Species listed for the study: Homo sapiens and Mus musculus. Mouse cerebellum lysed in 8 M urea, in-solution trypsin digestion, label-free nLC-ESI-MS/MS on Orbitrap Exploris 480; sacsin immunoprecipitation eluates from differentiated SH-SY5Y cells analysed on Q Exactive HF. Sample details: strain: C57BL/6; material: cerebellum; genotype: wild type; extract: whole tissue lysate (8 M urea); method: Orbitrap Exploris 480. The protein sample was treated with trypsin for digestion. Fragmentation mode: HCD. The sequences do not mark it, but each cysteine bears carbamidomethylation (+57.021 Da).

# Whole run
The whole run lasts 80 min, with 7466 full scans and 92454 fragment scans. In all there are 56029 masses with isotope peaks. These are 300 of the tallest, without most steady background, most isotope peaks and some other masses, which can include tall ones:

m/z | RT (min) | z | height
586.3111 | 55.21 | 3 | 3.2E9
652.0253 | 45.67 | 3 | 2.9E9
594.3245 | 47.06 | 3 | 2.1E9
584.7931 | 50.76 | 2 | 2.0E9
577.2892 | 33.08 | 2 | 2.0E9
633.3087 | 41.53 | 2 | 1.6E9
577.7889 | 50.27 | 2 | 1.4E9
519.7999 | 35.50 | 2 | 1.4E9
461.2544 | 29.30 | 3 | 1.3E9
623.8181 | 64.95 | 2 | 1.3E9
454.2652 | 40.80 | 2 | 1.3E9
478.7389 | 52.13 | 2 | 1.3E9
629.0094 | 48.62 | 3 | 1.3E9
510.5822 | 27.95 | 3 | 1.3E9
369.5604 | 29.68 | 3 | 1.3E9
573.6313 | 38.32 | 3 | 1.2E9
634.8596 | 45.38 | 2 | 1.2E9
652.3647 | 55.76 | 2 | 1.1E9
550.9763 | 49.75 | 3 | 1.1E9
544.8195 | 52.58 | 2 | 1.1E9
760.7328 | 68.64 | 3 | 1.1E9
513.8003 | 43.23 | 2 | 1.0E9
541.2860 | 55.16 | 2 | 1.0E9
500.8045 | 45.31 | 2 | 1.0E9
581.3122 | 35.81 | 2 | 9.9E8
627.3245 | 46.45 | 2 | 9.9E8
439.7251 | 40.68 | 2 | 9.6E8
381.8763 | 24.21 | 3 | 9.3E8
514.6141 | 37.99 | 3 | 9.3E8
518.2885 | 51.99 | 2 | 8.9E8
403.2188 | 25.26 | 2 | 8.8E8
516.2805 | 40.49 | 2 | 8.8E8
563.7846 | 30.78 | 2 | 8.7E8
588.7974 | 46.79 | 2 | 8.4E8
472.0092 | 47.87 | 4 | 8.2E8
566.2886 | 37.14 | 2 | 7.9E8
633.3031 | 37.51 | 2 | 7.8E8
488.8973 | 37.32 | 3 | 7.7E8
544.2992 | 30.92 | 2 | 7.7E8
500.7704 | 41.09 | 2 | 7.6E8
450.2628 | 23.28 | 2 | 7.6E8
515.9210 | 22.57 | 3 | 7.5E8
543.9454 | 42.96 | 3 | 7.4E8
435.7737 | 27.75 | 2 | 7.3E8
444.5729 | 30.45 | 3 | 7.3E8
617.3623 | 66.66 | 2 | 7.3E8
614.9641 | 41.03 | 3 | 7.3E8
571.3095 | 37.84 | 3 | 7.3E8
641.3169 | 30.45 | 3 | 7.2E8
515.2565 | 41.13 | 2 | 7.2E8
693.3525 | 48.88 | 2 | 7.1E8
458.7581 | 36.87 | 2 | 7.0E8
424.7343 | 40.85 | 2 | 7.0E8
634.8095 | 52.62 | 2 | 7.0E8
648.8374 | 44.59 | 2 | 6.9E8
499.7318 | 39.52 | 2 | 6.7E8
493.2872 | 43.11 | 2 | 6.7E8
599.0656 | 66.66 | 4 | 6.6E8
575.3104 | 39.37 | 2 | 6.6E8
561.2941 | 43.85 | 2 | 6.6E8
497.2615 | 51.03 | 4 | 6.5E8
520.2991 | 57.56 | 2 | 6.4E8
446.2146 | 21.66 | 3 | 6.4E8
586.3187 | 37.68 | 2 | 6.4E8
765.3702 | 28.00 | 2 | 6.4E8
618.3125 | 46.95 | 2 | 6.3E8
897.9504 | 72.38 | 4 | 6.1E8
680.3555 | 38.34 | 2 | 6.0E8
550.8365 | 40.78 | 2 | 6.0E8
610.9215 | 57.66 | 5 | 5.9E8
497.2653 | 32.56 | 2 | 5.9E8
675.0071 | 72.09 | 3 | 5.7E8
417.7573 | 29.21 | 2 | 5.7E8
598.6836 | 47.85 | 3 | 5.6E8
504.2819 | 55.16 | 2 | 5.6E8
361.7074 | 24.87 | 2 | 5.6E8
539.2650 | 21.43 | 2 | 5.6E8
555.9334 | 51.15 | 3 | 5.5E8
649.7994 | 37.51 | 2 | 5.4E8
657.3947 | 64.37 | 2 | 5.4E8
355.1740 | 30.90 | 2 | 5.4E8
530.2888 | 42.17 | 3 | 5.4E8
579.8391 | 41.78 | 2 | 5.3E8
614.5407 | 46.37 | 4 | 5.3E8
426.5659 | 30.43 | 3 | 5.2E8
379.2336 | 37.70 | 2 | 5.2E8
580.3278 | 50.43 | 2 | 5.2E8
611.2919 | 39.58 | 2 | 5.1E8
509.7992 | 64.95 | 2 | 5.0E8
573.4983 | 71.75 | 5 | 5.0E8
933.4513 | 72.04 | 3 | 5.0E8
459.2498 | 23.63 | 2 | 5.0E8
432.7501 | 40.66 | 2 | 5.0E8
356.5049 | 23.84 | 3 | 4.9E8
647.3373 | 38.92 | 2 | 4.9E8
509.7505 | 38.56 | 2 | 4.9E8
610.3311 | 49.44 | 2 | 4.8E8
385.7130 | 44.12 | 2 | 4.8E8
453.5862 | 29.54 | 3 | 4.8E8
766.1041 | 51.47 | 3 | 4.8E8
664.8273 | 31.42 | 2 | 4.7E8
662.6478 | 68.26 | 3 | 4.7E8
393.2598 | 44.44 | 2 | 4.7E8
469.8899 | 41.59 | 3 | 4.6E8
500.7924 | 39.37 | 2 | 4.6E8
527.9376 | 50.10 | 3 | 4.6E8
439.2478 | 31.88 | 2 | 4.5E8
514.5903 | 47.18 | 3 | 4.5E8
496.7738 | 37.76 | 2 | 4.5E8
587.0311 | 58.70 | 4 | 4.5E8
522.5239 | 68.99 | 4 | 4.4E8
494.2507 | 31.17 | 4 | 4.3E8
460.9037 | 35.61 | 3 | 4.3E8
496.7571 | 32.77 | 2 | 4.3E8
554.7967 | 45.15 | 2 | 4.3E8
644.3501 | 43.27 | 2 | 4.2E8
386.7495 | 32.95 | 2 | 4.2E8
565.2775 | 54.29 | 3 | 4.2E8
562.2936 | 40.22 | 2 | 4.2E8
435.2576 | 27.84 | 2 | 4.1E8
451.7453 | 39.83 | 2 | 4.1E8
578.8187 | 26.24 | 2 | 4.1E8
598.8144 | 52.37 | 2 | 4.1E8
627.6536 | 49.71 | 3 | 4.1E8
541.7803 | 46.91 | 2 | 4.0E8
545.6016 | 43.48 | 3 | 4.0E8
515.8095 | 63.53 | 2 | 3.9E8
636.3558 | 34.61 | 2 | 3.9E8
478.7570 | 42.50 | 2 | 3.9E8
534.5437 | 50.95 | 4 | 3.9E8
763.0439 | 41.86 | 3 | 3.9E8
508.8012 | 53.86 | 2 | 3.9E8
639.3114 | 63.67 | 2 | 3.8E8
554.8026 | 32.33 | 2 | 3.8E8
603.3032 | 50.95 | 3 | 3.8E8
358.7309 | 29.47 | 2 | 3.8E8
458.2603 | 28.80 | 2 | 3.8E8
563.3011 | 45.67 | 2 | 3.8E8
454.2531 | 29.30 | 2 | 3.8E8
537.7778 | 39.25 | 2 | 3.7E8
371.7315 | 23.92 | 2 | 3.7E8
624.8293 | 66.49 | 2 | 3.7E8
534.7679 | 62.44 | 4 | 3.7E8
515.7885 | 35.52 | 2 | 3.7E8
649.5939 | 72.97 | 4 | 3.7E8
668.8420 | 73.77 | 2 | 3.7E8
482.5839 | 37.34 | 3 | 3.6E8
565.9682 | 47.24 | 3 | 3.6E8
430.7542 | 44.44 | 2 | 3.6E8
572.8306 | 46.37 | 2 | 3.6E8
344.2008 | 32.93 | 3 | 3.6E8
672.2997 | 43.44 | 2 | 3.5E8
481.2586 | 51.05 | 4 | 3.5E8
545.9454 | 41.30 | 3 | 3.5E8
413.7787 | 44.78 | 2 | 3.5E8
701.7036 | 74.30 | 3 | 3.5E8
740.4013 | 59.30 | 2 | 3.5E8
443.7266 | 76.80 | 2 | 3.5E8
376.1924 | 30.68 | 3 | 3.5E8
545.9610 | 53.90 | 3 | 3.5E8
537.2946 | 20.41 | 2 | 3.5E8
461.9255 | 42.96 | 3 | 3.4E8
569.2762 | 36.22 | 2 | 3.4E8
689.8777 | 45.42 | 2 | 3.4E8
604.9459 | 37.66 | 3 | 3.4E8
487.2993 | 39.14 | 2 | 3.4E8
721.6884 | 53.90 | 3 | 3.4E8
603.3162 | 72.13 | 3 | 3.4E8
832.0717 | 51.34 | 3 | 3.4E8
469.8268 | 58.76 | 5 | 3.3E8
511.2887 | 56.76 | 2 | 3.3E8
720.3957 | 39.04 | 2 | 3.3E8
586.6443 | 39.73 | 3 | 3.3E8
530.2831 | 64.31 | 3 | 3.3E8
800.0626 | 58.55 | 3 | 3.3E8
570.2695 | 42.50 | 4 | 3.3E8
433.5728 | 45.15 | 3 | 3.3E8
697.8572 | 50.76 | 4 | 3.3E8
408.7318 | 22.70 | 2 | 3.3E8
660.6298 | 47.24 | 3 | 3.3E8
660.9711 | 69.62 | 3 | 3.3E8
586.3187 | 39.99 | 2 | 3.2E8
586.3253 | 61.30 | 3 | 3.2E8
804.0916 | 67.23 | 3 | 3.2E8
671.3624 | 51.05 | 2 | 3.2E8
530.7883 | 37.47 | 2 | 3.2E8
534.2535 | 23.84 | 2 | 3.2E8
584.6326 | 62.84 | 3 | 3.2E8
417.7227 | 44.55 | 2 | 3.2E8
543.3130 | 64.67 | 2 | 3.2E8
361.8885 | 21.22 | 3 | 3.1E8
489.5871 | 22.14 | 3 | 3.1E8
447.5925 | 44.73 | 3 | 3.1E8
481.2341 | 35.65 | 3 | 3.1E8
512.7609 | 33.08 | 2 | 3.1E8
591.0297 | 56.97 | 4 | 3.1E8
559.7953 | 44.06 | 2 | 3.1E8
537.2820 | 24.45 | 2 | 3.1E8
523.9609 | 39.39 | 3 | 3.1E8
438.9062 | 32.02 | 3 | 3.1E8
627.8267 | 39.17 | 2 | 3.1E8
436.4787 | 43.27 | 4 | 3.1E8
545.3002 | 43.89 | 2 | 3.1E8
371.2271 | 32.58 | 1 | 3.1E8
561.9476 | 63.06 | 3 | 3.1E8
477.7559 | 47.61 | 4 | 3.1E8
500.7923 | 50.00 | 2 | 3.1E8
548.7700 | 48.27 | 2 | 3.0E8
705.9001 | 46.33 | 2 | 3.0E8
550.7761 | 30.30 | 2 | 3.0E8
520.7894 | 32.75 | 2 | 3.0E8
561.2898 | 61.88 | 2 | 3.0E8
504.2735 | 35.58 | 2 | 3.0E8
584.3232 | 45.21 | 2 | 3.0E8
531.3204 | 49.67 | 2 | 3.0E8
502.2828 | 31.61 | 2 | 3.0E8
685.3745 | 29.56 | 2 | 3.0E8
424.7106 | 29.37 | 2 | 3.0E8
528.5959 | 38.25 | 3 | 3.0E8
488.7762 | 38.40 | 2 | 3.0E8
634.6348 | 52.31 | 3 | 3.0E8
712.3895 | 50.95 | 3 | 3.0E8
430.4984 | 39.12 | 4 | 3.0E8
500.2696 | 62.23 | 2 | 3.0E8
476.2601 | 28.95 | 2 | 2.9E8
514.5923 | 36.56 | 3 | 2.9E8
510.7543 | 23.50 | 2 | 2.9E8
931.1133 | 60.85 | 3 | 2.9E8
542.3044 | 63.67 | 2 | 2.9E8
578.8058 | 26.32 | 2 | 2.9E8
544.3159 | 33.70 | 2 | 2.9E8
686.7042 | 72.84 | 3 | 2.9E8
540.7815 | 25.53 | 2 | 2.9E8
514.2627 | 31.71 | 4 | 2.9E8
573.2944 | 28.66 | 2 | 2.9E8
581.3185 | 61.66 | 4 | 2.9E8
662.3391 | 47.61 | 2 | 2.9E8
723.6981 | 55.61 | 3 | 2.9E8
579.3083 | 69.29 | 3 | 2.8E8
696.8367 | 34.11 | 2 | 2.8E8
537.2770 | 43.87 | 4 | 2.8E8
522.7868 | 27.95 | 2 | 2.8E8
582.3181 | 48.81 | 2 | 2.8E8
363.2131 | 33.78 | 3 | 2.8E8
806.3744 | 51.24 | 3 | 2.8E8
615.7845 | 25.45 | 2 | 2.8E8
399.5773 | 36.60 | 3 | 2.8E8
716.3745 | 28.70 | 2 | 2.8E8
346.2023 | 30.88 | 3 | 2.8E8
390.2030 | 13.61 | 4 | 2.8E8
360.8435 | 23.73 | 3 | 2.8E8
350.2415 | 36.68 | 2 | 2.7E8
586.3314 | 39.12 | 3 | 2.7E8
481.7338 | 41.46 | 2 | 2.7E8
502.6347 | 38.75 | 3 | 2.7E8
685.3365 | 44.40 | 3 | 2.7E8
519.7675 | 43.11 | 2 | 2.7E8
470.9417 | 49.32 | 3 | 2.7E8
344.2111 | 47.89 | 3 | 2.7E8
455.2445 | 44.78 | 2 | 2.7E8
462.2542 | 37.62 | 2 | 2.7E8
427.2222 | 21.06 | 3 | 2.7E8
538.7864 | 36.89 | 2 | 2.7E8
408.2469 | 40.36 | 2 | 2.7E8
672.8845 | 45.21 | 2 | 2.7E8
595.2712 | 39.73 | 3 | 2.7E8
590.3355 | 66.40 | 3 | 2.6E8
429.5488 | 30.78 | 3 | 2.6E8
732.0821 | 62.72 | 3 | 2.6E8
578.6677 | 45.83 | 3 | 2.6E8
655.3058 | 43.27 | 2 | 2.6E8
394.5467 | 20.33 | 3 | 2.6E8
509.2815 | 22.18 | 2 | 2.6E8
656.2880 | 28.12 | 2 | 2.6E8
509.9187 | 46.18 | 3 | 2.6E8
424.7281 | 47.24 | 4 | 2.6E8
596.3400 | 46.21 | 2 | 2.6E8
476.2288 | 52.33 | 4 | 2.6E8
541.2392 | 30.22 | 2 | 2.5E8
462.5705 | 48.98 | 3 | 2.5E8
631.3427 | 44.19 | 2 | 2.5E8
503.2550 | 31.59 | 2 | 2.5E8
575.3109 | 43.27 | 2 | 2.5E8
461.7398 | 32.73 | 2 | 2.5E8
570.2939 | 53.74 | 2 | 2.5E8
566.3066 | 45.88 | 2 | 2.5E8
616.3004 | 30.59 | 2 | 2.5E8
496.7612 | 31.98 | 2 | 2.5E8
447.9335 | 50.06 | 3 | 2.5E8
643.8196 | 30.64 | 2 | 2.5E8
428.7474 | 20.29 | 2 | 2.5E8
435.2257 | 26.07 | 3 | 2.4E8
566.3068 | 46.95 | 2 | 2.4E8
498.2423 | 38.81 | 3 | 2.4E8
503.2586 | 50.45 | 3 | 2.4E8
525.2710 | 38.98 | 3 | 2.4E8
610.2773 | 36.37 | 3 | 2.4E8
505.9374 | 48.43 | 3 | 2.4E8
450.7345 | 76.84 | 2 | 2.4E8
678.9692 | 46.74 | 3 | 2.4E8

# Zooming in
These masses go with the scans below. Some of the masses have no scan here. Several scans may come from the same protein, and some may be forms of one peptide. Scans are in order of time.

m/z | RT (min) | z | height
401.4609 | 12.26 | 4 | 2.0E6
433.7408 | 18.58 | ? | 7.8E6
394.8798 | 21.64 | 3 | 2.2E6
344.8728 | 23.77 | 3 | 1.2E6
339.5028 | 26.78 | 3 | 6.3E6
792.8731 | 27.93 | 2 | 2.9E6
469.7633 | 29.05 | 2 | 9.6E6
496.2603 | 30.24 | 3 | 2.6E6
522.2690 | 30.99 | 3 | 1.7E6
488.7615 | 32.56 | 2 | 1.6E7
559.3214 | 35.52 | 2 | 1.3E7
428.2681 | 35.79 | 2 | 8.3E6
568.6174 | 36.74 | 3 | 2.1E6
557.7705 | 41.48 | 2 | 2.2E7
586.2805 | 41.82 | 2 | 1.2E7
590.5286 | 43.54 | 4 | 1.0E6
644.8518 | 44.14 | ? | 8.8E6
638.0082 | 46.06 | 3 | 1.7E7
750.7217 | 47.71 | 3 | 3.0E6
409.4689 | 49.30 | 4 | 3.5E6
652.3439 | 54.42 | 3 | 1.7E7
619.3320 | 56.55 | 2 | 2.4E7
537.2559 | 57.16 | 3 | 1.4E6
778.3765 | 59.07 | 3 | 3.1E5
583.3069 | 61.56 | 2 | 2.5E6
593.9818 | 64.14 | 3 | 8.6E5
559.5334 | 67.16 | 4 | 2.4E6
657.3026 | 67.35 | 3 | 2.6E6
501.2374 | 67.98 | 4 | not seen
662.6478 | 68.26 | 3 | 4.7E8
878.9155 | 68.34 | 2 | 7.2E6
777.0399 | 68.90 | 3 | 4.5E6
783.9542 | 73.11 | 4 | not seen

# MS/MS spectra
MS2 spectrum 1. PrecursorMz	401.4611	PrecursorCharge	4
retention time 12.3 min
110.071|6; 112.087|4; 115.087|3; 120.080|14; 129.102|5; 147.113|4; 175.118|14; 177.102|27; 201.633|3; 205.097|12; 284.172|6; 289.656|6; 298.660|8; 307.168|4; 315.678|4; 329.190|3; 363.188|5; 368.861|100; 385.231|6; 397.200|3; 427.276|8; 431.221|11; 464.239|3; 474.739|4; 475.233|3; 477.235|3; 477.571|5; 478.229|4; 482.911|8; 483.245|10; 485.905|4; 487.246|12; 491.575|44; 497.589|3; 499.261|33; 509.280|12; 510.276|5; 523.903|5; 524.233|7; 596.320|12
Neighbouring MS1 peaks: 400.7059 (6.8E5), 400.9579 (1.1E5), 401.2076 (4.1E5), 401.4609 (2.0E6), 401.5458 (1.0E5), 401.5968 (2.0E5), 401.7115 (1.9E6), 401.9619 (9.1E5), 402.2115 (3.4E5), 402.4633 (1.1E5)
Explained peaks: -
Proposed sequence: not identified

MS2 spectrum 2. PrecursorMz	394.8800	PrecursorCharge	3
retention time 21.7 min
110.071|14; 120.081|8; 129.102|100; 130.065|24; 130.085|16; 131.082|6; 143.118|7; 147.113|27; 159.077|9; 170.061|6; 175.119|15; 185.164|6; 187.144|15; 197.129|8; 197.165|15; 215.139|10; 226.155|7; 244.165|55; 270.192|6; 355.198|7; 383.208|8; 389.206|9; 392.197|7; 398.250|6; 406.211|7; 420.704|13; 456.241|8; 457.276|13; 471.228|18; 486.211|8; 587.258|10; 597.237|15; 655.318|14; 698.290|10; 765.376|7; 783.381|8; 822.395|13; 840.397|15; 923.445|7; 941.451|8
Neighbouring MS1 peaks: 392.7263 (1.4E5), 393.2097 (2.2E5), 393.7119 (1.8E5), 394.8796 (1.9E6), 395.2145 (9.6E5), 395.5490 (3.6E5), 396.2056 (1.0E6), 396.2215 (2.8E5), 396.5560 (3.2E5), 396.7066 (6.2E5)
Explained peaks:
- 147.113: y1
- 244.165: y2
- 655.318: y5
- 783.381: y7
- 392.197: y7++
- 840.397: y8
- 420.704: y8++
- 941.451: y9
- 471.228: y9++
- 457.276: b5
- 406.211: b8++
- 129.102: y1-H2O
- 130.085: y1-NH3
- 226.155: y2-H2O
- 355.198: y3-NH3
- 923.445: y9-H2O
- 389.206: precursor-NH3+++
Proposed sequence: KLTGGAN[-17.0265]WQPK 0.60 / KLTGGANWQ[-17.0265]PK 0.15
The fragments leave the site open.

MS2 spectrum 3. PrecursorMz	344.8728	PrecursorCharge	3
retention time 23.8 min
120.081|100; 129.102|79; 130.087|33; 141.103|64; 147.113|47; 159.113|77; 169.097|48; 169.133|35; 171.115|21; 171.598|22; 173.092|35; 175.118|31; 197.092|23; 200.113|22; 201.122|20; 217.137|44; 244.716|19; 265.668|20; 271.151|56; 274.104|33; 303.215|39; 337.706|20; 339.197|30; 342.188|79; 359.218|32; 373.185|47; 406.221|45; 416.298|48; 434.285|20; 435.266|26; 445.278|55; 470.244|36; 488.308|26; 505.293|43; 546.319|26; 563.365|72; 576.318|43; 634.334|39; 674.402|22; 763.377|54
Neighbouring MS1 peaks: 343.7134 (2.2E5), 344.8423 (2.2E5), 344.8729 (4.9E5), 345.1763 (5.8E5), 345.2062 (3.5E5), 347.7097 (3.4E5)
Explained peaks:
- 147.113: y1
- 303.215: y2
- 416.298: y3
- 563.365: y4
- 200.113: b1
- 271.151: b2
- 342.188: b3
- 171.598: b3++
- 470.244: b4
- 129.102: y1-H2O
- 130.087: y1-NH3
- 674.402: y5-NH3
- 337.706: y5-NH3++
- 339.197: precursor-NH3+++
- 120.081: immonium F
Proposed sequence: [+43.0058]-RAAQFLRK 0.85

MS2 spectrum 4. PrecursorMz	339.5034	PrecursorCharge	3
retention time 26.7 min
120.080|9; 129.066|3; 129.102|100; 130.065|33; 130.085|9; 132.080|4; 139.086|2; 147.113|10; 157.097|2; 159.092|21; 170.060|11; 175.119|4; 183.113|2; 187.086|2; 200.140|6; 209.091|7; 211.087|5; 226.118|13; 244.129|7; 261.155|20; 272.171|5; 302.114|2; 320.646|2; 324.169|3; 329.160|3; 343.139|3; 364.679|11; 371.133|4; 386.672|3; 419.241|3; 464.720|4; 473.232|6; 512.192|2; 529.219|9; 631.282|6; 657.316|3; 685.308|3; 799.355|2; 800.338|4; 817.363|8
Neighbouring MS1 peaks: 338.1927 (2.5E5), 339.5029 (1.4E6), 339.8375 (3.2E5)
Explained peaks:
- 147.113: y1
- 261.155: y2
- 631.282: y5
- 817.363: y6
- 473.232: y7++
- 200.140: b2
- 129.102: y1-H2O
- 130.085: y1-NH3
- 244.129: y2-NH3
- 799.355: y6-H2O
- 800.338: y6-NH3
- 464.720: y7-NH3++
- 183.113: b2-NH3
- 371.133: WDS[-18.0106] internal
- 159.092: immonium W
Proposed sequence: AKWDS[-18.0106]WNK 0.50 / AKWD[-18.0106]SWNK 0.35
The fragments leave the site open.

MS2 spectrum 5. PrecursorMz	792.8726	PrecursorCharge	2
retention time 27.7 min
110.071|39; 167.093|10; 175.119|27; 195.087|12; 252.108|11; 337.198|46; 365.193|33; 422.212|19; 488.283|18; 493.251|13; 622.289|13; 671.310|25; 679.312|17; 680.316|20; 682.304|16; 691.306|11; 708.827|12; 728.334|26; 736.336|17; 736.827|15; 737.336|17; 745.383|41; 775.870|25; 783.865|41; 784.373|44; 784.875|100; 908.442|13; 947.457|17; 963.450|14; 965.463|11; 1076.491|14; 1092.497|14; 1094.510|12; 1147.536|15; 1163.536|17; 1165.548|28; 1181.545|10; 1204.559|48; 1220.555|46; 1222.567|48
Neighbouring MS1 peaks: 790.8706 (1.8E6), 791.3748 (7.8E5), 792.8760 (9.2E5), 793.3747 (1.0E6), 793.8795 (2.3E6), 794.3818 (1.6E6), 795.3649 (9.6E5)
Explained peaks:
- 175.119: y1
- 622.289: y5
- 679.312: y6
- 736.336: y7
- 963.450: b9
- 783.865: precursor-H2O++
- 784.373: precursor-H2O++ M+1
Proposed sequence: LEERTGYGGGFNER 0.90

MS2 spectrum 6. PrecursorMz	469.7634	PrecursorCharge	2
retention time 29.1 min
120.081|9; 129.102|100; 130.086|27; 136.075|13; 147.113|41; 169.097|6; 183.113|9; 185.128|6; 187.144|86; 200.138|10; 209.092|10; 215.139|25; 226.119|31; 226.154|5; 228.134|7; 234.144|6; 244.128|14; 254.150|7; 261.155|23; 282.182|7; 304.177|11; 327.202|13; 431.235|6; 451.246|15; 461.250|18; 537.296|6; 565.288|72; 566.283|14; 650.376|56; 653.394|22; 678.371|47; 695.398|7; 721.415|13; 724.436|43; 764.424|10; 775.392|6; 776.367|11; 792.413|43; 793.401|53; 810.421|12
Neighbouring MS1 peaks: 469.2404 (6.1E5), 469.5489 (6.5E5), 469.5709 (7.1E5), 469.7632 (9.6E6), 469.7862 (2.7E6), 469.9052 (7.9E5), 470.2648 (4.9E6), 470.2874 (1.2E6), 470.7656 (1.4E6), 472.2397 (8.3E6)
Explained peaks:
- 147.113: y1
- 261.155: y2
- 304.177: b2
- 451.246: b3
- 565.288: b4
- 678.371: b5
- 792.413: b6
- 129.102: y1-H2O
- 130.086: y1-NH3
- 244.128: y2-NH3
- 775.392: b6-NH3
- 537.296: a4
- 650.376: a5
- 764.424: a6
- 461.250: precursor-NH3++
- 120.081: immonium F
Proposed sequence: RFFNLNK 0.99

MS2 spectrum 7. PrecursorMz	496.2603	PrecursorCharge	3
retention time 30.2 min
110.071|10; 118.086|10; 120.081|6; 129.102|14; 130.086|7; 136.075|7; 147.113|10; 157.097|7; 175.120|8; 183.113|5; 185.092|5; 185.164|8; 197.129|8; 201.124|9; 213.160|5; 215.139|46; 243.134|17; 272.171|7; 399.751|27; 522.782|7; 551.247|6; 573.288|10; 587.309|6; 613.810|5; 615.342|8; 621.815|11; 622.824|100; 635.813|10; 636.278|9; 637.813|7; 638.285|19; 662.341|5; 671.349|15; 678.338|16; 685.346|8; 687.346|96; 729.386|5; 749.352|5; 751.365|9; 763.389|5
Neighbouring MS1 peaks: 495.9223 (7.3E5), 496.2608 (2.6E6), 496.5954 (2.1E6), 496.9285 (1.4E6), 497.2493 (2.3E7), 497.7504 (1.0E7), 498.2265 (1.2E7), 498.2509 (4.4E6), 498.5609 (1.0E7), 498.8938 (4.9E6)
Explained peaks:
- 118.086: y1
- 399.751: y7++
- 522.782: y9++
- 587.309: y10++
- 622.824: y11++
- 687.346: y12++
- 243.134: b2
- 635.813: b11++
- 685.346: b12++
- 678.338: y12-H2O++
- 215.139: a2
- 183.113: TV-H2O internal
- 201.124: TV internal
Proposed sequence: LEAEMDRRPATVV 0.99

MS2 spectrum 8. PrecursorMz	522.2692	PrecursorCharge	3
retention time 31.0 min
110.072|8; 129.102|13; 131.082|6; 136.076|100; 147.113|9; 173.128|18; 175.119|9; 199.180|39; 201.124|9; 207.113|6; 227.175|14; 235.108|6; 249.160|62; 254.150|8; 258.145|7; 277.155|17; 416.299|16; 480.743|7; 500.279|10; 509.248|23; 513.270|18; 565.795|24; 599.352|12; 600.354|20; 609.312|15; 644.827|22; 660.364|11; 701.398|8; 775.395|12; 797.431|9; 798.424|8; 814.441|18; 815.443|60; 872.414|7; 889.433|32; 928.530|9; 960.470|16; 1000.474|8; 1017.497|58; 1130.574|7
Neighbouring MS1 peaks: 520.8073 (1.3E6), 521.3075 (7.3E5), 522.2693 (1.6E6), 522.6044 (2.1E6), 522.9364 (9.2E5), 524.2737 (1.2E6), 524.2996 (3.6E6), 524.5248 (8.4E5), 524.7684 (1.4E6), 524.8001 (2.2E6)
Explained peaks:
- 147.113: y1
- 416.299: y3
- 660.364: y5
- 775.395: y6
- 889.433: y7
- 960.470: y8
- 480.743: y8++
- 1017.497: y9
- 509.248: y9++
- 1130.574: y10
- 565.795: y10++
- 609.312: y11++
- 644.827: y12++
- 277.155: b2
- 129.102: y1-H2O
- 872.414: y7-NH3
- 1000.474: y9-NH3
- 249.160: a2
- 173.128: SL-CO internal
- 201.124: SL internal
- 207.113: YA-CO internal
- 235.108: YA internal
- 258.145: SLG internal
- 136.076: immonium Y
Proposed sequence: LYASLGANDEDIRK 0.99

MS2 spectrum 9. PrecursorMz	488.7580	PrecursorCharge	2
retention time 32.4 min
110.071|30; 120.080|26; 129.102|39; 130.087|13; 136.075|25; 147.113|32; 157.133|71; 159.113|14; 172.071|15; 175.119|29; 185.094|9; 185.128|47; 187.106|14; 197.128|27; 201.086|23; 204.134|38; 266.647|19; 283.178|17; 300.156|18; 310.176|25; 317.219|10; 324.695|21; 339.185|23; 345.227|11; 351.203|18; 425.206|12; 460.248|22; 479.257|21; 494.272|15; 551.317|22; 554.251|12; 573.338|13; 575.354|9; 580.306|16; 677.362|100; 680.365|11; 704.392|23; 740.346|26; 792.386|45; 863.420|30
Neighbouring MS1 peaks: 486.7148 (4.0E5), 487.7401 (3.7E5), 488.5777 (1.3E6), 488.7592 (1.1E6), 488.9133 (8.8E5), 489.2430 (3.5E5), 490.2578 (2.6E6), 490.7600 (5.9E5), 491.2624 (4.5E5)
Explained peaks:
- 147.113: y1
- 204.134: y2
- 351.203: y3
- 479.257: y5
- 580.306: y6
- 677.362: y7
- 339.185: y7++
- 792.386: y8
- 863.420: y9
- 185.128: b2
- 300.156: b3
- 129.102: y1-H2O
- 130.087: y1-NH3
- 187.106: y2-NH3
- 157.133: a2
- 120.080: immonium F
Proposed sequence: LADPTGAFGK 0.99

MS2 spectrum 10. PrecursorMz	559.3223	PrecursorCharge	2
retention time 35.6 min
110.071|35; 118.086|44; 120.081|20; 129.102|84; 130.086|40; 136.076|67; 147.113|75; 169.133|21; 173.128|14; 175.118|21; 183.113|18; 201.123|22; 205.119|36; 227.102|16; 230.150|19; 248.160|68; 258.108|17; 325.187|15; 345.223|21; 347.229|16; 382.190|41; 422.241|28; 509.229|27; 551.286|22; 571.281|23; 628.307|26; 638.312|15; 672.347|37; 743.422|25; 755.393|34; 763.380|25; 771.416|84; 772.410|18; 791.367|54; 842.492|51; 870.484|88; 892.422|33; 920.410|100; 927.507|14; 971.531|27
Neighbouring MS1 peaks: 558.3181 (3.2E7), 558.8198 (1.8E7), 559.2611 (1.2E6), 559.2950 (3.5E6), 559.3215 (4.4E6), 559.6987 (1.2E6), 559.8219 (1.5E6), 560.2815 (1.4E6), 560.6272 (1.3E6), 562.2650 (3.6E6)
Explained peaks:
- 147.113: y1
- 248.160: y2
- 347.229: y3
- 672.347: b6
- 771.416: b7
- 870.484: b8
- 971.531: b9
- 129.102: y1-H2O
- 130.086: y1-NH3
- 230.150: y2-H2O
- 743.422: a7
- 842.492: a8
- 120.081: immonium F
Proposed sequence: [-17.0265]-QRVFTGVVTK 0.90

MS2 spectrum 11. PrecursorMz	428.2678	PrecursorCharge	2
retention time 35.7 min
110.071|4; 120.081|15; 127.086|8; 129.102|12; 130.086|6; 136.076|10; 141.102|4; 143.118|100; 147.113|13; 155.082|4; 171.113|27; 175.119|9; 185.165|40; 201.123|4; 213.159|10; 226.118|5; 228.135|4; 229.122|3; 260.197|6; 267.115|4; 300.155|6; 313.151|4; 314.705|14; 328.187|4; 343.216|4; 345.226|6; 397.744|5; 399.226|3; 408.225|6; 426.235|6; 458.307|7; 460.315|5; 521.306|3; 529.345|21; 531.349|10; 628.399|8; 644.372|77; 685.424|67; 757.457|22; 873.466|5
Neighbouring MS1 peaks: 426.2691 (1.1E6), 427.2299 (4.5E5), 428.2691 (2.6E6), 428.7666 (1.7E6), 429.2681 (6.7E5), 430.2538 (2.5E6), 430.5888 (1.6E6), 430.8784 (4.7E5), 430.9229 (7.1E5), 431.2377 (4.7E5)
Explained peaks:
- 147.113: y1
- 260.197: y2
- 460.315: y4
- 531.349: y5
- 628.399: y6
- 314.705: y6++
- 685.424: y7
- 343.216: y7++
- 171.113: b2
- 228.135: b3
- 129.102: y1-H2O
- 130.086: y1-NH3
- 143.118: a2
- 127.086: GP-CO internal
- 155.082: GP internal
- 201.123: SI internal
- 226.118: GPA internal
- 313.151: GPAS internal
Proposed sequence: AVGPASILK 0.99

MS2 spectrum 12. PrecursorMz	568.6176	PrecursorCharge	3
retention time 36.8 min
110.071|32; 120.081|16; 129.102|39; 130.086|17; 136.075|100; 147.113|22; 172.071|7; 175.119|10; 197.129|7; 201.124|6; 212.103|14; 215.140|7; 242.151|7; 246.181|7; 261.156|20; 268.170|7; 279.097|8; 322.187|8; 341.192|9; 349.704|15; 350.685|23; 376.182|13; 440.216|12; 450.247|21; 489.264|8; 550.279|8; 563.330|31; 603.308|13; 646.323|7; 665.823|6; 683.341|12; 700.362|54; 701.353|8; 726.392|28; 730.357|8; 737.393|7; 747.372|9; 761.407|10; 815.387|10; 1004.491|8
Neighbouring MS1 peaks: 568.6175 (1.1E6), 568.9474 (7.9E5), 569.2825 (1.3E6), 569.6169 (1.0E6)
Explained peaks:
- 147.113: y1
- 261.156: y2
- 376.182: y3
- 489.264: y4
- 603.308: y5
- 700.362: y6
- 350.685: y6++
- 815.387: y7
- 322.187: b3
- 450.247: b4
- 563.330: b5
- 726.392: b6
- 1004.491: b8
- 129.102: y1-H2O
- 130.086: y1-NH3
- 683.341: y6-NH3
- 212.103: PN internal
- 242.151: QL internal
- 279.097: YD internal
- 440.216: LYY internal
- 110.071: immonium H
- 136.075: immonium Y
Proposed sequence: ALHQLYYDPNIDNK 0.99

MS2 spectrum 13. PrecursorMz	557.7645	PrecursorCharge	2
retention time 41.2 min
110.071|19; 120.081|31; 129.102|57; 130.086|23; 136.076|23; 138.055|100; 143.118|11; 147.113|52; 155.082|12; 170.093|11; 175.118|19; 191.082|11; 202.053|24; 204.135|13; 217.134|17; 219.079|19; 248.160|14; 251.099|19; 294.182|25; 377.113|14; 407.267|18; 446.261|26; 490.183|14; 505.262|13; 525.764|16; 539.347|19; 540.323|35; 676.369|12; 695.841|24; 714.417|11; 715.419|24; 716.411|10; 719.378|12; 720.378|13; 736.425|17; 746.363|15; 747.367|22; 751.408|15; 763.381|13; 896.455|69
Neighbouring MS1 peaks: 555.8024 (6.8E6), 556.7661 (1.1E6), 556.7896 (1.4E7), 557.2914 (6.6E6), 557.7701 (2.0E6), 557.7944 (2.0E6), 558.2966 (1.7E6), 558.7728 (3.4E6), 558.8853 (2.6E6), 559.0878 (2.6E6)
Explained peaks:
- 147.113: y1
- 294.182: y2
- 407.267: y3
- 736.425: y6
- 896.455: y7
- 219.079: b2
- 129.102: y1-H2O
- 130.086: y1-NH3
- 155.082: b2-CH4SO
- 377.113: CTD internal
- 120.081: immonium F
Proposed sequence: AM[+15.9949]CTDILFK 0.99

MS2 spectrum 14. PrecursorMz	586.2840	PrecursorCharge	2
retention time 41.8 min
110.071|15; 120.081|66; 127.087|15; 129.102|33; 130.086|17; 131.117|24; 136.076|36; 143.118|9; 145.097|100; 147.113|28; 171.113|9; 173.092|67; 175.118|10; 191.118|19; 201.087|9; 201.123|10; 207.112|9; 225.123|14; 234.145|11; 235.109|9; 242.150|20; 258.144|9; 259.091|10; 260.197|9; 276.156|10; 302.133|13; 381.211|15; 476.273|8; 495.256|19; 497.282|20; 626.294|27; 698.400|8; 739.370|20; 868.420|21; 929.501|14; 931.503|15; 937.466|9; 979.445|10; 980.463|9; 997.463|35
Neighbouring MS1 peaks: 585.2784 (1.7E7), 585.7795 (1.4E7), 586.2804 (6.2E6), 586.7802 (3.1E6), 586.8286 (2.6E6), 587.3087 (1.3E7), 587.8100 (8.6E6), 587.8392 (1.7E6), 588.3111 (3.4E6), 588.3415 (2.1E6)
Explained peaks: -
Proposed sequence: unassigned

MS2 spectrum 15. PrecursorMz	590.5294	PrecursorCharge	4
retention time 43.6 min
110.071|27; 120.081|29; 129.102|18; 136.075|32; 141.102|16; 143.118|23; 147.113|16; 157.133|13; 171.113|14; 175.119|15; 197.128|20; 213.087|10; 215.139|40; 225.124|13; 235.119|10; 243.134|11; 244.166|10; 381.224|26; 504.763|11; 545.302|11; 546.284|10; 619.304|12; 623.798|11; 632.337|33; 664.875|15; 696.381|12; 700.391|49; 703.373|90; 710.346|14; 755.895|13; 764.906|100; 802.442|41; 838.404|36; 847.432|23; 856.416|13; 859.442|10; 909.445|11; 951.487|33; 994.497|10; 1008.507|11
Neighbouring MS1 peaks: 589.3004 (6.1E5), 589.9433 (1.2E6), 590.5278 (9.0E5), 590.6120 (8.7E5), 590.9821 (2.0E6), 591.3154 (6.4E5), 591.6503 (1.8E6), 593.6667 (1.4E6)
Explained peaks:
- 147.113: y1
- 381.224: y3
- 696.381: y6
- 859.442: y7
- 129.102: y1-H2O
- 141.102: a2
- 110.071: immonium H
- 120.081: immonium F
- 136.075: immonium Y
Proposed sequence: APDATADMGRHEFTYALMPHK 0.60
Another precursor seems to contribute: ELEAERQIVASQLER (3+), giving y1 175.119, b2 243.134, y4 545.302, y5 632.337, y6 703.373, y7 802.442, b7 856.416

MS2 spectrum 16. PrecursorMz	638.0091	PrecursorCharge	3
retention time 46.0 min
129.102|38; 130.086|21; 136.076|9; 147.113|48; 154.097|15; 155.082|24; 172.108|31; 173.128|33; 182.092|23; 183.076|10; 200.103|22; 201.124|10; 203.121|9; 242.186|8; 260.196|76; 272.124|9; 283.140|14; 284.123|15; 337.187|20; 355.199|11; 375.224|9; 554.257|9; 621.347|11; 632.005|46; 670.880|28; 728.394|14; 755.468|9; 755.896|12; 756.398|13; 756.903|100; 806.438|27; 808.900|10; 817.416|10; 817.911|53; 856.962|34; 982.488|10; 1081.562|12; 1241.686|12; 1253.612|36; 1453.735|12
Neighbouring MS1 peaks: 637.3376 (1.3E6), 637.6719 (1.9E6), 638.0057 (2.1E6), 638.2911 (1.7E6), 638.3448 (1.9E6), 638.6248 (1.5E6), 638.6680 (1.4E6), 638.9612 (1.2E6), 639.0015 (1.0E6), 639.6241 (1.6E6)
Explained peaks:
- 147.113: y1
- 260.196: y2
- 375.224: y3
- 755.468: y7
- 1241.686: y11
- 621.347: y11++
- 670.880: y12++
- 728.394: y13++
- 756.903: y14++
- 806.438: y15++
- 856.962: y16++
- 200.103: b2
- 129.102: y1-H2O
- 130.086: y1-NH3
- 242.186: y2-H2O
- 182.092: b2-H2O
- 183.076: b2-NH3
- 283.140: b3-H2O
- 284.123: b3-NH3
- 554.257: b6-H2O
- 817.911: b16-H2O++
- 172.108: a2
- 632.005: precursor-H2O+++
- 155.082: PG internal
- 173.128: TV-CO internal
- 201.124: TV internal
- 272.124: VGD internal
Proposed sequence: QATVGDVNTDRPGLLDLK 0.99

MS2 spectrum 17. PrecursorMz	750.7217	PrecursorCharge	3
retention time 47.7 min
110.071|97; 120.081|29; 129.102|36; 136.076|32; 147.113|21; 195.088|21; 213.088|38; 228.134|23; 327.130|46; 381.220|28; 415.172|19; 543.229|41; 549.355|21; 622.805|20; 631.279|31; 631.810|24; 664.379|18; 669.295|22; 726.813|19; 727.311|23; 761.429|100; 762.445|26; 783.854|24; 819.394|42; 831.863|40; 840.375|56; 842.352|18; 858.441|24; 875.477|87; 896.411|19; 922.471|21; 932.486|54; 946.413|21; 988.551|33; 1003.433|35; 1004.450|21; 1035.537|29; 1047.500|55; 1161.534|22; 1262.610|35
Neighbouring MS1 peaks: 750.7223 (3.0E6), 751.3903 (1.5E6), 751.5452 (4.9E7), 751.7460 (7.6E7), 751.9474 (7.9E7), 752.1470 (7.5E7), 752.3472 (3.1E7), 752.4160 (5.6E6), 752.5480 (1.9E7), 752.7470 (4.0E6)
Explained peaks:
- 147.113: y1
- 549.355: y4
- 664.379: y5
- 761.429: y6
- 381.220: y6++
- 875.477: y7
- 988.551: y8
- 819.394: b7
- 932.486: b8
- 1047.500: b9
- 1161.534: b10
- 1262.610: b11
- 631.810: b11++
- 129.102: y1-H2O
- 858.441: y7-NH3
- 622.805: b11-H2O++
- 213.088: PD internal
- 228.134: LN internal
- 327.130: NPD internal
- 120.081: immonium F
Proposed sequence: EFGRTEVIDNTLNPDFVRK 0.99

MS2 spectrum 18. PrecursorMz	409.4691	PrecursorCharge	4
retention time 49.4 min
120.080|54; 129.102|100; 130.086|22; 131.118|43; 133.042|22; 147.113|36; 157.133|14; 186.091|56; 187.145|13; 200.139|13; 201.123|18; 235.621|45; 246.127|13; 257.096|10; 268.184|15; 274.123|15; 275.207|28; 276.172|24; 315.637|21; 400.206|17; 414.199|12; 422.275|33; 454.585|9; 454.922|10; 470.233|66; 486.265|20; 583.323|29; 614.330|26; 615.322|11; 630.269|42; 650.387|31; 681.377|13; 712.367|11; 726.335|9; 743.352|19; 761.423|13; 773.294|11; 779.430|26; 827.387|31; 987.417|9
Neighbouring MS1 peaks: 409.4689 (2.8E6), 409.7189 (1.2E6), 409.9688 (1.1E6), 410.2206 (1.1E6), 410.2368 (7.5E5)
Explained peaks:
- 147.113: y1
- 275.207: y2
- 422.275: y3
- 268.184: y4++
- 650.387: y5
- 779.430: y6
- 681.377: y11++
- 454.585: y11+++
- 274.123: b2
- 743.352: b6
- 129.102: y1-H2O
- 130.086: y1-NH3
- 761.423: y6-H2O
- 246.127: a2
- 470.233: PRTD internal
- 486.265: RTDI internal
- 583.323: PRTDI internal
- 712.367: PRTDIE internal
- 120.080: immonium F
- 133.042: immonium C(cam)
- 454.922: y11+++ M+1
Proposed sequence: ICPRTDIEDLFKK 0.99

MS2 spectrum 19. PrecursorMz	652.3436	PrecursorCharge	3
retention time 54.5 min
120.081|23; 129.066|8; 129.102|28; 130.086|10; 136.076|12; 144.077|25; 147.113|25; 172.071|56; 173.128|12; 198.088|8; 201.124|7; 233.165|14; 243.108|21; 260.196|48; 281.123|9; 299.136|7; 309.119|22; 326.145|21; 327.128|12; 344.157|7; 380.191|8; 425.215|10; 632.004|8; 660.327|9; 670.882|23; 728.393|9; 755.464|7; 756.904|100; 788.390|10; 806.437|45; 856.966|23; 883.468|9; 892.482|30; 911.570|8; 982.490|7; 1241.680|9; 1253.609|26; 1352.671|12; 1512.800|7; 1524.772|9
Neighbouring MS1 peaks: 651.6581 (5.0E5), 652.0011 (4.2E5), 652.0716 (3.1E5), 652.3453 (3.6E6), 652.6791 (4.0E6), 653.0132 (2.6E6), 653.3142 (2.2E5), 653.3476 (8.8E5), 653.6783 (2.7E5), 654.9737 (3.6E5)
Against scan 16, this peptide measures about 43.00 Da heavier. Recurring here: scan 16's y2, y7, y11, y12++, y13++, y14++, y15++ and y16++. Shifted by that mass: scan 16's b2 to 243.108.
Explained peaks:
- 147.113: y1
- 260.196: y2
- 755.464: y7
- 911.570: y8
- 1241.680: y11
- 670.882: y12++
- 728.393: y13++
- 1512.800: y14
- 756.904: y14++
- 806.437: y15++
- 856.966: y16++
- 892.482: y17++
- 172.071: b1
- 243.108: b2
- 344.157: b3
- 129.102: y1-H2O
- 130.086: y1-NH3
- 883.468: y17-H2O++
- 326.145: b3-H2O
- 327.128: b3-NH3
- 425.215: b4-H2O
- 144.077: a1
- 173.128: TV-CO internal
- 201.124: TV internal
Proposed sequence: [+43.0058]-QATVGDVNTDRPGLLDLK 0.90

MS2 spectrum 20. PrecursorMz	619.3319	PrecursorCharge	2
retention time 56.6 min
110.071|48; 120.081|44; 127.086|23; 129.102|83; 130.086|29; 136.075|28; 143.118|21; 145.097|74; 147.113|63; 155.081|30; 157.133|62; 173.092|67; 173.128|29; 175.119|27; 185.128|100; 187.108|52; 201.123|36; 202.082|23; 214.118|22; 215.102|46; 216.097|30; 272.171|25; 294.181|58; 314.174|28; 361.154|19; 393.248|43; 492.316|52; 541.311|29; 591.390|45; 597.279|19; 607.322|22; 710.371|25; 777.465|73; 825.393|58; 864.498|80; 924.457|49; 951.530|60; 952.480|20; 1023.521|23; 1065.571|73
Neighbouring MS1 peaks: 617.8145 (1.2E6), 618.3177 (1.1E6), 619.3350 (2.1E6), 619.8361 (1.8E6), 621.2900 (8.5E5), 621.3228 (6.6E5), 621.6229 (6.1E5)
Explained peaks:
- 147.113: y1
- 294.181: y2
- 393.248: y3
- 492.316: y4
- 591.390: y5
- 777.465: y6
- 864.498: y7
- 951.530: y8
- 1065.571: y9
- 173.092: b2
- 129.102: y1-H2O
- 130.086: y1-NH3
- 155.081: b2-H2O
- 145.097: a2
- 202.082: NS internal
- 216.097: TN internal
- 120.081: immonium F
Proposed sequence: ATNSSWVVVFK 0.99

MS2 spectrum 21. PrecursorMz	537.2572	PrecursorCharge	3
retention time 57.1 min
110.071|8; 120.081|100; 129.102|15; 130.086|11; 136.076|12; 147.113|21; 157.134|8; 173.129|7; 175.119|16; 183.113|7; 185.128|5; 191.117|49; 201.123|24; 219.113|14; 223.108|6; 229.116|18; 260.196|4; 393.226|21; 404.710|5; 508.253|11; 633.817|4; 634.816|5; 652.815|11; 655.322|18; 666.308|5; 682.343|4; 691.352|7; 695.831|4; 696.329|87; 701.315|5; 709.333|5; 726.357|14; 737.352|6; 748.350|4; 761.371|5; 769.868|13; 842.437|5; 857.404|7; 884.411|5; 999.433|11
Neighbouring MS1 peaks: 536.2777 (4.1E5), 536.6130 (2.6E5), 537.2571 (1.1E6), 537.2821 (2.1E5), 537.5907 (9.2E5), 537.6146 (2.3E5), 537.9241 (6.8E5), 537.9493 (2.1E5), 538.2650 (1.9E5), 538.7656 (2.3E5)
Explained peaks:
- 175.119: y1
- 393.226: y3
- 508.253: y4
- 655.322: y5
- 726.357: y6
- 857.404: y7
- 652.815: y10++
- 696.329: y11++
- 769.868: y12++
- 219.113: b2
- 884.411: b7
- 709.333: y6-NH3
- 191.117: a2
- 120.081: immonium F
- 136.076: immonium Y
Proposed sequence: AFSYRQMAFDFAR 0.99

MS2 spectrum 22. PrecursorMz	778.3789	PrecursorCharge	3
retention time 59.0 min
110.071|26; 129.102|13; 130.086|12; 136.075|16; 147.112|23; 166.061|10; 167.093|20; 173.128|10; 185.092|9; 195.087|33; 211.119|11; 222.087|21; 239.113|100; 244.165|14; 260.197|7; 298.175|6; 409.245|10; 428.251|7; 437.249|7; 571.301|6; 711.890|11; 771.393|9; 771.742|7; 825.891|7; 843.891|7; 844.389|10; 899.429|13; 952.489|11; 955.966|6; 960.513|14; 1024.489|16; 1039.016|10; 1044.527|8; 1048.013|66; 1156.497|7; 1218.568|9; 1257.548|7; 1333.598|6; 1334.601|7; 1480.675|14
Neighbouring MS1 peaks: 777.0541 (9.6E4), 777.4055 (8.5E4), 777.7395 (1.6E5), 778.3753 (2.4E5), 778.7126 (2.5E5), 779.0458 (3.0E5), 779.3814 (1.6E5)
Explained peaks:
- 147.112: y1
- 409.245: y3
- 1024.489: y10
- 1218.568: y12
- 1333.598: y13
- 1480.675: y14
- 825.891: y16++
- 899.429: y17++
- 955.966: y18++
- 1048.013: y20++
- 239.113: b2
- 129.102: y1-H2O
- 130.086: y1-NH3
- 1039.016: y20-H2O++
- 211.119: a2
- 167.093: GH-CO internal
- 185.092: PS internal
- 195.087: GH internal
- 298.175: PSI internal
- 110.071: immonium H
- 136.075: immonium Y
- 1334.601: y13 M+1
Proposed sequence: THPSIFGIFDGHGGETAAEYVK 0.90

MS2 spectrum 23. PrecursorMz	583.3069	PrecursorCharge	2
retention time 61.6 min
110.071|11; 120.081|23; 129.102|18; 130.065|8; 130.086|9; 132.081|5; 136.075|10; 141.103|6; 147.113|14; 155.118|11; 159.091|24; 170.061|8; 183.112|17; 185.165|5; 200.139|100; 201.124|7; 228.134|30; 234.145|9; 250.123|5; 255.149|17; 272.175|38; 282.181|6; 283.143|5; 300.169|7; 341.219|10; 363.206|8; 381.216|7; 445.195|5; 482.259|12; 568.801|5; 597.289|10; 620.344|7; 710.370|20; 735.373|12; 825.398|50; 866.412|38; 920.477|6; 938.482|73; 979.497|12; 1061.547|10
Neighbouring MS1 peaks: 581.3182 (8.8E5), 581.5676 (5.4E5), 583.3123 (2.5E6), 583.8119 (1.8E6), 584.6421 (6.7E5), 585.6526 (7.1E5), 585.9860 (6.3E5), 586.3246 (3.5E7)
Explained peaks:
- 147.113: y1
- 234.145: y2
- 381.216: y3
- 482.259: y4
- 597.289: y5
- 710.370: y6
- 825.398: y7
- 938.482: y8
- 228.134: b2
- 341.219: b3
- 129.102: y1-H2O
- 130.086: y1-NH3
- 363.206: y3-H2O
- 920.477: y8-H2O
- 200.139: a2
- 445.195: DLDT internal
- 120.081: immonium F
Proposed sequence: NLLDLDTFSK 0.99

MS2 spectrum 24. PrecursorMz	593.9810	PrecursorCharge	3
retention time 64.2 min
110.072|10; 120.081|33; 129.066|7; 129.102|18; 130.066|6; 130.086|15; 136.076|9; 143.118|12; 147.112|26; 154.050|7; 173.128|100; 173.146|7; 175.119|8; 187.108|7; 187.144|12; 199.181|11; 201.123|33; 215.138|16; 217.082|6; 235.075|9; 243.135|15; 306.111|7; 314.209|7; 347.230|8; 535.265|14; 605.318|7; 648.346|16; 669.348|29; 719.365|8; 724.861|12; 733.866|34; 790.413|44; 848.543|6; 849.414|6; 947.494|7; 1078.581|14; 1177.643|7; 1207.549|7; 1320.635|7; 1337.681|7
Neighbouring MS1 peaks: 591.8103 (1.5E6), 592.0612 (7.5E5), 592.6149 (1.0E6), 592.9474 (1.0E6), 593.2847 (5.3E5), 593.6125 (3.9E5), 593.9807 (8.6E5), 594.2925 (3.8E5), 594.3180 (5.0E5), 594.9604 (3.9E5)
Explained peaks:
- 147.112: y1
- 347.230: y3
- 848.543: y7
- 1078.581: y9
- 1177.643: y10
- 1337.681: y11
- 669.348: y11++
- 733.866: y12++
- 790.413: y13++
- 201.123: b2
- 314.209: b3
- 129.102: y1-H2O
- 130.086: y1-NH3
- 215.138: y4-NH3++
- 724.861: y12-H2O++
- 173.128: a2
- 187.108: VS internal
- 243.135: IE internal
- 120.081: immonium F
Proposed sequence: SIIECVDDFRVVSLK 0.99

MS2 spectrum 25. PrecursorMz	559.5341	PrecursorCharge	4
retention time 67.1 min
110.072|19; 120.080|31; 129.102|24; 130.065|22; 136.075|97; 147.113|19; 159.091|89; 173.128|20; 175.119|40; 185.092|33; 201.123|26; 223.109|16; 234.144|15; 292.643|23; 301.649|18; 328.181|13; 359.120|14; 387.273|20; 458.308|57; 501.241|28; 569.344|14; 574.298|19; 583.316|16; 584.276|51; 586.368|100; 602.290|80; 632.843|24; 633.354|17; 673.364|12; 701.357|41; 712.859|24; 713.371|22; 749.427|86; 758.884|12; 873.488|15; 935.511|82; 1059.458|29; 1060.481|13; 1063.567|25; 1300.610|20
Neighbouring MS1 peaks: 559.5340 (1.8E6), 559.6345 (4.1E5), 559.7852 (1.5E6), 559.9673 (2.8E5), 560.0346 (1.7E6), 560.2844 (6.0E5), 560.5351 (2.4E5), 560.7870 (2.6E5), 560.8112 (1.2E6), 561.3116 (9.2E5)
Explained peaks:
- 175.119: y1
- 387.273: y3
- 458.308: y4
- 586.368: y5
- 749.427: y6
- 935.511: y7
- 1063.567: y8
- 501.241: b4
- 602.290: b5
- 301.649: b5++
- 701.357: b6
- 1059.458: b9
- 1300.610: b11
- 569.344: y5-NH3
- 758.884: y12-H2O++
- 584.276: b5-H2O
- 292.643: b5-H2O++
- 574.298: a5
- 673.364: a6
- 173.128: TV-CO internal
- 201.123: TV internal
- 359.120: QDD internal
- 136.075: immonium Y
- 159.091: immonium W
Proposed sequence: SREQTVQDDLQWYQALVR 0.99

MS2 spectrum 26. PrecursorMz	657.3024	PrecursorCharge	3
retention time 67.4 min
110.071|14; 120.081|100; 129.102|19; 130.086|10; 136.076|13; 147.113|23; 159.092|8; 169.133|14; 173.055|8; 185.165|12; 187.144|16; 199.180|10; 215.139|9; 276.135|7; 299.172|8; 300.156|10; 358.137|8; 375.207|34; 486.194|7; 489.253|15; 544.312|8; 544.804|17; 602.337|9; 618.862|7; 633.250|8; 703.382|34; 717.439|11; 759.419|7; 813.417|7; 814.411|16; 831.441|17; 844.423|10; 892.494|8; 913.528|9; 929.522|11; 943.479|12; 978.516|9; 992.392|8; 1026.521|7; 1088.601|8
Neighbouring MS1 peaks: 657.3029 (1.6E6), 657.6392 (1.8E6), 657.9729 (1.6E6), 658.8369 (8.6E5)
Explained peaks:
- 147.113: y1
- 375.207: y3
- 489.253: y4
- 602.337: y5
- 703.382: y6
- 831.441: y7
- 978.516: y8
- 173.055: b2
- 358.137: b4
- 486.194: b5
- 633.250: b6
- 992.392: b9
- 129.102: y1-H2O
- 130.086: y1-NH3
- 813.417: y7-H2O
- 814.411: y7-NH3
- 187.144: TL-CO internal
- 215.139: TL internal
- 276.135: QF internal
- 120.081: immonium F
Proposed sequence: DGGQQFTEEFQTLNPMK 0.99

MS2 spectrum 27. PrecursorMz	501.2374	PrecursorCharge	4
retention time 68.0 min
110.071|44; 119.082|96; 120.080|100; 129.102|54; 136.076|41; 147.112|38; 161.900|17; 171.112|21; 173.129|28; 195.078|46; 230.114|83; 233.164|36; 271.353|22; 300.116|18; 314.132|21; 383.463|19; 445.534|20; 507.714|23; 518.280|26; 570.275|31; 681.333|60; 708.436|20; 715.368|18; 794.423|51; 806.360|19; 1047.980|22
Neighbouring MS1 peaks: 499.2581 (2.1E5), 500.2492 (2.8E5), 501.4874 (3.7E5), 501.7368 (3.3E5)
Explained peaks:
- 147.112: y1
- 518.280: y4
- 681.333: y5
- 794.423: y6
- 230.114: b2
- 129.102: y1-H2O
- 110.071: immonium H
- 120.080: immonium F
- 136.076: immonium Y
Proposed sequence: TQPTDEEM[+15.9949]LFIYSHFK 0.90

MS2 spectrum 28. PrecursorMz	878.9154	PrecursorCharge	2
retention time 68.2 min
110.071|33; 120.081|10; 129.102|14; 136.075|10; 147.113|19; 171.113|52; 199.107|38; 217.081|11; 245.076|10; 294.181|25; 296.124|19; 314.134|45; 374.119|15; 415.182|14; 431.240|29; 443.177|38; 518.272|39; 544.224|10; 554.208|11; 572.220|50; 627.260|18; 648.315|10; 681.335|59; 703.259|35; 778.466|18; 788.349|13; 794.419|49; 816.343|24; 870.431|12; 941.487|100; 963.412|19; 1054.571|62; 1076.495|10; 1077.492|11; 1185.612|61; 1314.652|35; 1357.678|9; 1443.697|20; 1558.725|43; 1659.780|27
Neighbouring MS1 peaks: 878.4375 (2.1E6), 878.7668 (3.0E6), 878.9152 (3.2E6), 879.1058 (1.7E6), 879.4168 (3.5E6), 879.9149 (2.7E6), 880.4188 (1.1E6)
Compared with scan 27, this peptide measures about 245.10 Da lighter. The peaks in common include scan 27's y1, y4, y5 and y6.
Explained peaks:
- 147.113: y1
- 294.181: y2
- 431.240: y3
- 518.272: y4
- 681.335: y5
- 794.419: y6
- 941.487: y7
- 1054.571: y8
- 1185.612: y9
- 1314.652: y10
- 1443.697: y11
- 1558.725: y12
- 1659.780: y13
- 199.107: b2
- 314.134: b3
- 443.177: b4
- 572.220: b5
- 703.259: b6
- 816.343: b7
- 963.412: b8
- 1076.495: b9
- 129.102: y1-H2O
- 296.124: b3-H2O
- 554.208: b5-H2O
- 171.113: a2
- 415.182: a4
- 544.224: a5
- 788.349: a7
- 217.081: TD internal
- 245.076: DE internal
- 374.119: DEE internal
- 110.071: immonium H
- 120.081: immonium F
- 136.075: immonium Y
- 1077.492: b9 M+1
Proposed sequence: PTDEEMLFIYSHFK 0.99

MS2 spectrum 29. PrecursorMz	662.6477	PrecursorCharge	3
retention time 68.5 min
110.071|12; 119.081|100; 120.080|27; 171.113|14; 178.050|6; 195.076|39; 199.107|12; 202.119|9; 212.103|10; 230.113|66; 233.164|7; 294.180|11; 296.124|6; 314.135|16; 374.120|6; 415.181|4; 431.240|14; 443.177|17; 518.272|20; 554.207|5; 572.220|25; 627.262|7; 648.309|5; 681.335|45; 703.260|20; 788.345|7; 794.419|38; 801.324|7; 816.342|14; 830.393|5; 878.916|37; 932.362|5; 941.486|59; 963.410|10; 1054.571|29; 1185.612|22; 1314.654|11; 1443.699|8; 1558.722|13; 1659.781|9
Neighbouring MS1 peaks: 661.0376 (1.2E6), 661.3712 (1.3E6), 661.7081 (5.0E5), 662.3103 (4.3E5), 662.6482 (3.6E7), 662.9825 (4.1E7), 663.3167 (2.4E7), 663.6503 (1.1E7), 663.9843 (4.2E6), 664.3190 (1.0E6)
Relative to scan 27, this peptide measures about 16.00 Da lighter. The peaks in common include that scan's b2, y4, y5 and y6.
Explained peaks:
- 294.180: y2
- 431.240: y3
- 518.272: y4
- 681.335: y5
- 794.419: y6
- 941.486: y7
- 1054.571: y8
- 1185.612: y9
- 1314.654: y10
- 1443.699: y11
- 1558.722: y12
- 1659.781: y13
- 830.393: y13++
- 878.916: y14++
- 230.113: b2
- 801.324: b7
- 932.362: b8
- 212.103: b2-H2O
- 202.119: a2
- 171.113: PT-CO internal
- 199.107: PT internal
- 296.124: PTD-H2O internal
- 314.135: PTD internal
- 374.120: DEE internal
- 443.177: PTDE internal
- 572.220: PTDEE internal
- 703.260: PTDEEM internal
- 110.071: immonium H
- 120.080: immonium F
Proposed sequence: TQPTDEEMLFIYSHFK 0.99

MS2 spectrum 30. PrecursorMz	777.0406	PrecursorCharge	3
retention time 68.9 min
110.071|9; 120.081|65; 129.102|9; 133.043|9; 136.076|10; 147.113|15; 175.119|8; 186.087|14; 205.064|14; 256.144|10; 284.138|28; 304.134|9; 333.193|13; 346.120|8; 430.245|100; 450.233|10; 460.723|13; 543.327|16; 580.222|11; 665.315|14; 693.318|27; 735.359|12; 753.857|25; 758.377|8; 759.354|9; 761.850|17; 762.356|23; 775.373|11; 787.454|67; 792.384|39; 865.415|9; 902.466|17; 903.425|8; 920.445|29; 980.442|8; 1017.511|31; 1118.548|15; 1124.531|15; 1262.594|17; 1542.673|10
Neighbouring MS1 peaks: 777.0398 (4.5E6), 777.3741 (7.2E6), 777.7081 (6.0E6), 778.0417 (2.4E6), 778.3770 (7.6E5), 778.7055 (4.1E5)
Explained peaks:
- 147.113: y1
- 333.193: y2
- 430.245: y3
- 543.327: y4
- 787.454: y6
- 902.466: y7
- 1017.511: y8
- 1118.548: y9
- 1262.594: y11
- 186.087: b2
- 346.120: b3
- 580.222: b5
- 693.318: b6
- 792.384: b7
- 920.445: b8
- 460.723: b8++
- 1124.531: b10
- 1542.673: b14
- 129.102: y1-H2O
- 903.425: b8-NH3
- 665.315: a6
- 256.144: PW-CO internal
- 284.138: PW internal
- 110.071: immonium H
- 120.081: immonium F
- 133.043: immonium C(cam)
Proposed sequence: ANCPHIVQFGSTDDPFLPWK 0.99

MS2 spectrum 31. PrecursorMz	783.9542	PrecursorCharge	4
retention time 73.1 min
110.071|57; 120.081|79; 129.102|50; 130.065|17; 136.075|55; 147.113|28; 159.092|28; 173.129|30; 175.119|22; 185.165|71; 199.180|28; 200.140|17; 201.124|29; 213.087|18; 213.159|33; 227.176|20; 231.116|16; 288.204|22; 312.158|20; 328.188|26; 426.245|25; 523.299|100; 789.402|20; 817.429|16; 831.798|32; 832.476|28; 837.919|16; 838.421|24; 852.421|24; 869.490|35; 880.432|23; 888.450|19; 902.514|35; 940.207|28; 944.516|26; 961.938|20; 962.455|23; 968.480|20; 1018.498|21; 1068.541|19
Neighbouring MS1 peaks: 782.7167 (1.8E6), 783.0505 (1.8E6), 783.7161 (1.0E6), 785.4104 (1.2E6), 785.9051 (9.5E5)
Explained peaks: -
Proposed sequence: no confident match

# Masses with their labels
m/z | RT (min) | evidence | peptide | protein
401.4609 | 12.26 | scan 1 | unknown | -
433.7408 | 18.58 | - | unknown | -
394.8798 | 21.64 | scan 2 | KLTGGAN[-17.0265]WQPK (uncertain) | Snap91, if the peptide is right
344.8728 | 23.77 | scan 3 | [+43.0058]-RAAQFLRK | Cyfip2 (or a close relative)
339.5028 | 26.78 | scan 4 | AKWDS[-18.0106]WNK (site uncertain) | Dbi
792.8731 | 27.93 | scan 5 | LEERTGYGGGFNER | Zranb2
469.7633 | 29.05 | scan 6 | RFFNLNK | Aco1
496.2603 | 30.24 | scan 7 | LEAEMDRRPATVV | Plcb4
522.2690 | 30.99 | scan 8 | LYASLGANDEDIRK | Armc8 (or a close relative)
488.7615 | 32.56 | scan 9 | LADPTGAFGK | Prdx5
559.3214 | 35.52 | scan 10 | [-17.0265]-QRVFTGVVTK | Ccar1
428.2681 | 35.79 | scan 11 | AVGPASILK | Zranb2
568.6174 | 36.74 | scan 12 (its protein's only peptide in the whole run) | ALHQLYYDPNIDNK | Ipo13 (rests on one peptide)
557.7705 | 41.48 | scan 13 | AM[+15.9949]CTDILFK | Plcb4
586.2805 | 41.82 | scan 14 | unknown | -
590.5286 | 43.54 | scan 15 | APDATADMGRHEFTYALMPHK (uncertain) | Man2c1, if the peptide is right
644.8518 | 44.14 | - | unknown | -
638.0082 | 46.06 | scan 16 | QATVGDVNTDRPGLLDLK | Dbi
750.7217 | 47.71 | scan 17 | EFGRTEVIDNTLNPDFVRK | Cpne9 (or a close relative)
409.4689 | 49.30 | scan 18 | ICPRTDIEDLFKK | Plcb4
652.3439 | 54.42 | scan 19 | [+43.0058]-QATVGDVNTDRPGLLDLK | Dbi
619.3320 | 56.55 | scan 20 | ATNSSWVVVFK | Snap91
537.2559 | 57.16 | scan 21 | AFSYRQMAFDFAR | Snap91
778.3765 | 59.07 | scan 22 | THPSIFGIFDGHGGETAAEYVK | Ppm1l
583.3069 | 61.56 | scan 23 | NLLDLDTFSK | Cpne9
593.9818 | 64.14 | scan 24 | SIIECVDDFRVVSLK | Sec23ip
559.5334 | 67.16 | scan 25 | SREQTVQDDLQWYQALVR | Gpr158
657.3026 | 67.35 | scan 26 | DGGQQFTEEFQTLNPMK | Gstz1
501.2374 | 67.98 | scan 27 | TQPTDEEM[+15.9949]LFIYSHFK | Dbi
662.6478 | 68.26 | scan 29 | TQPTDEEMLFIYSHFK | Dbi
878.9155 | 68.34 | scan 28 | PTDEEMLFIYSHFK | Dbi
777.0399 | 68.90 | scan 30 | ANCPHIVQFGSTDDPFLPWK | Rbbp9
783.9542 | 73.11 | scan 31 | unknown | -

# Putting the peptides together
- Scans 4, 16, 19, 27, 28 and 29: 4 peptides of Acyl-CoA-binding protein (Dbi, P31786). These scans cover residues 18-51 and 54-61 of its 87 residues.
- Scans 5 and 11: 2 peptides of Zinc finger Ran-binding domain-containing protein 2 (Zranb2, Q9R020). These scans cover residues 96-109 and 138-146 of its 330 residues.
- Scans 7, 13 and 18: 3 peptides of 1-phosphatidylinositol 4,5-bisphosphate phosphodiesterase (Plcb4, Q91UZ1). These scans cover residues 216-228, 378-386 and 1163-1175 of its 1175 residues.
- Scans 17 and 23: 2 peptides of Copine-9 (Cpne9, Q1RLL3). These scans cover residues 24-33 and 52-70 of its 553 residues. 1 of the peptides could also come from a close relative.
- Scans 20 and 21: 2 peptides of Clathrin coat assembly protein AP180 (Snap91, Q61548). These scans cover residues 67-77 and 135-147 of its 901 residues. Scan 2 may belong here too.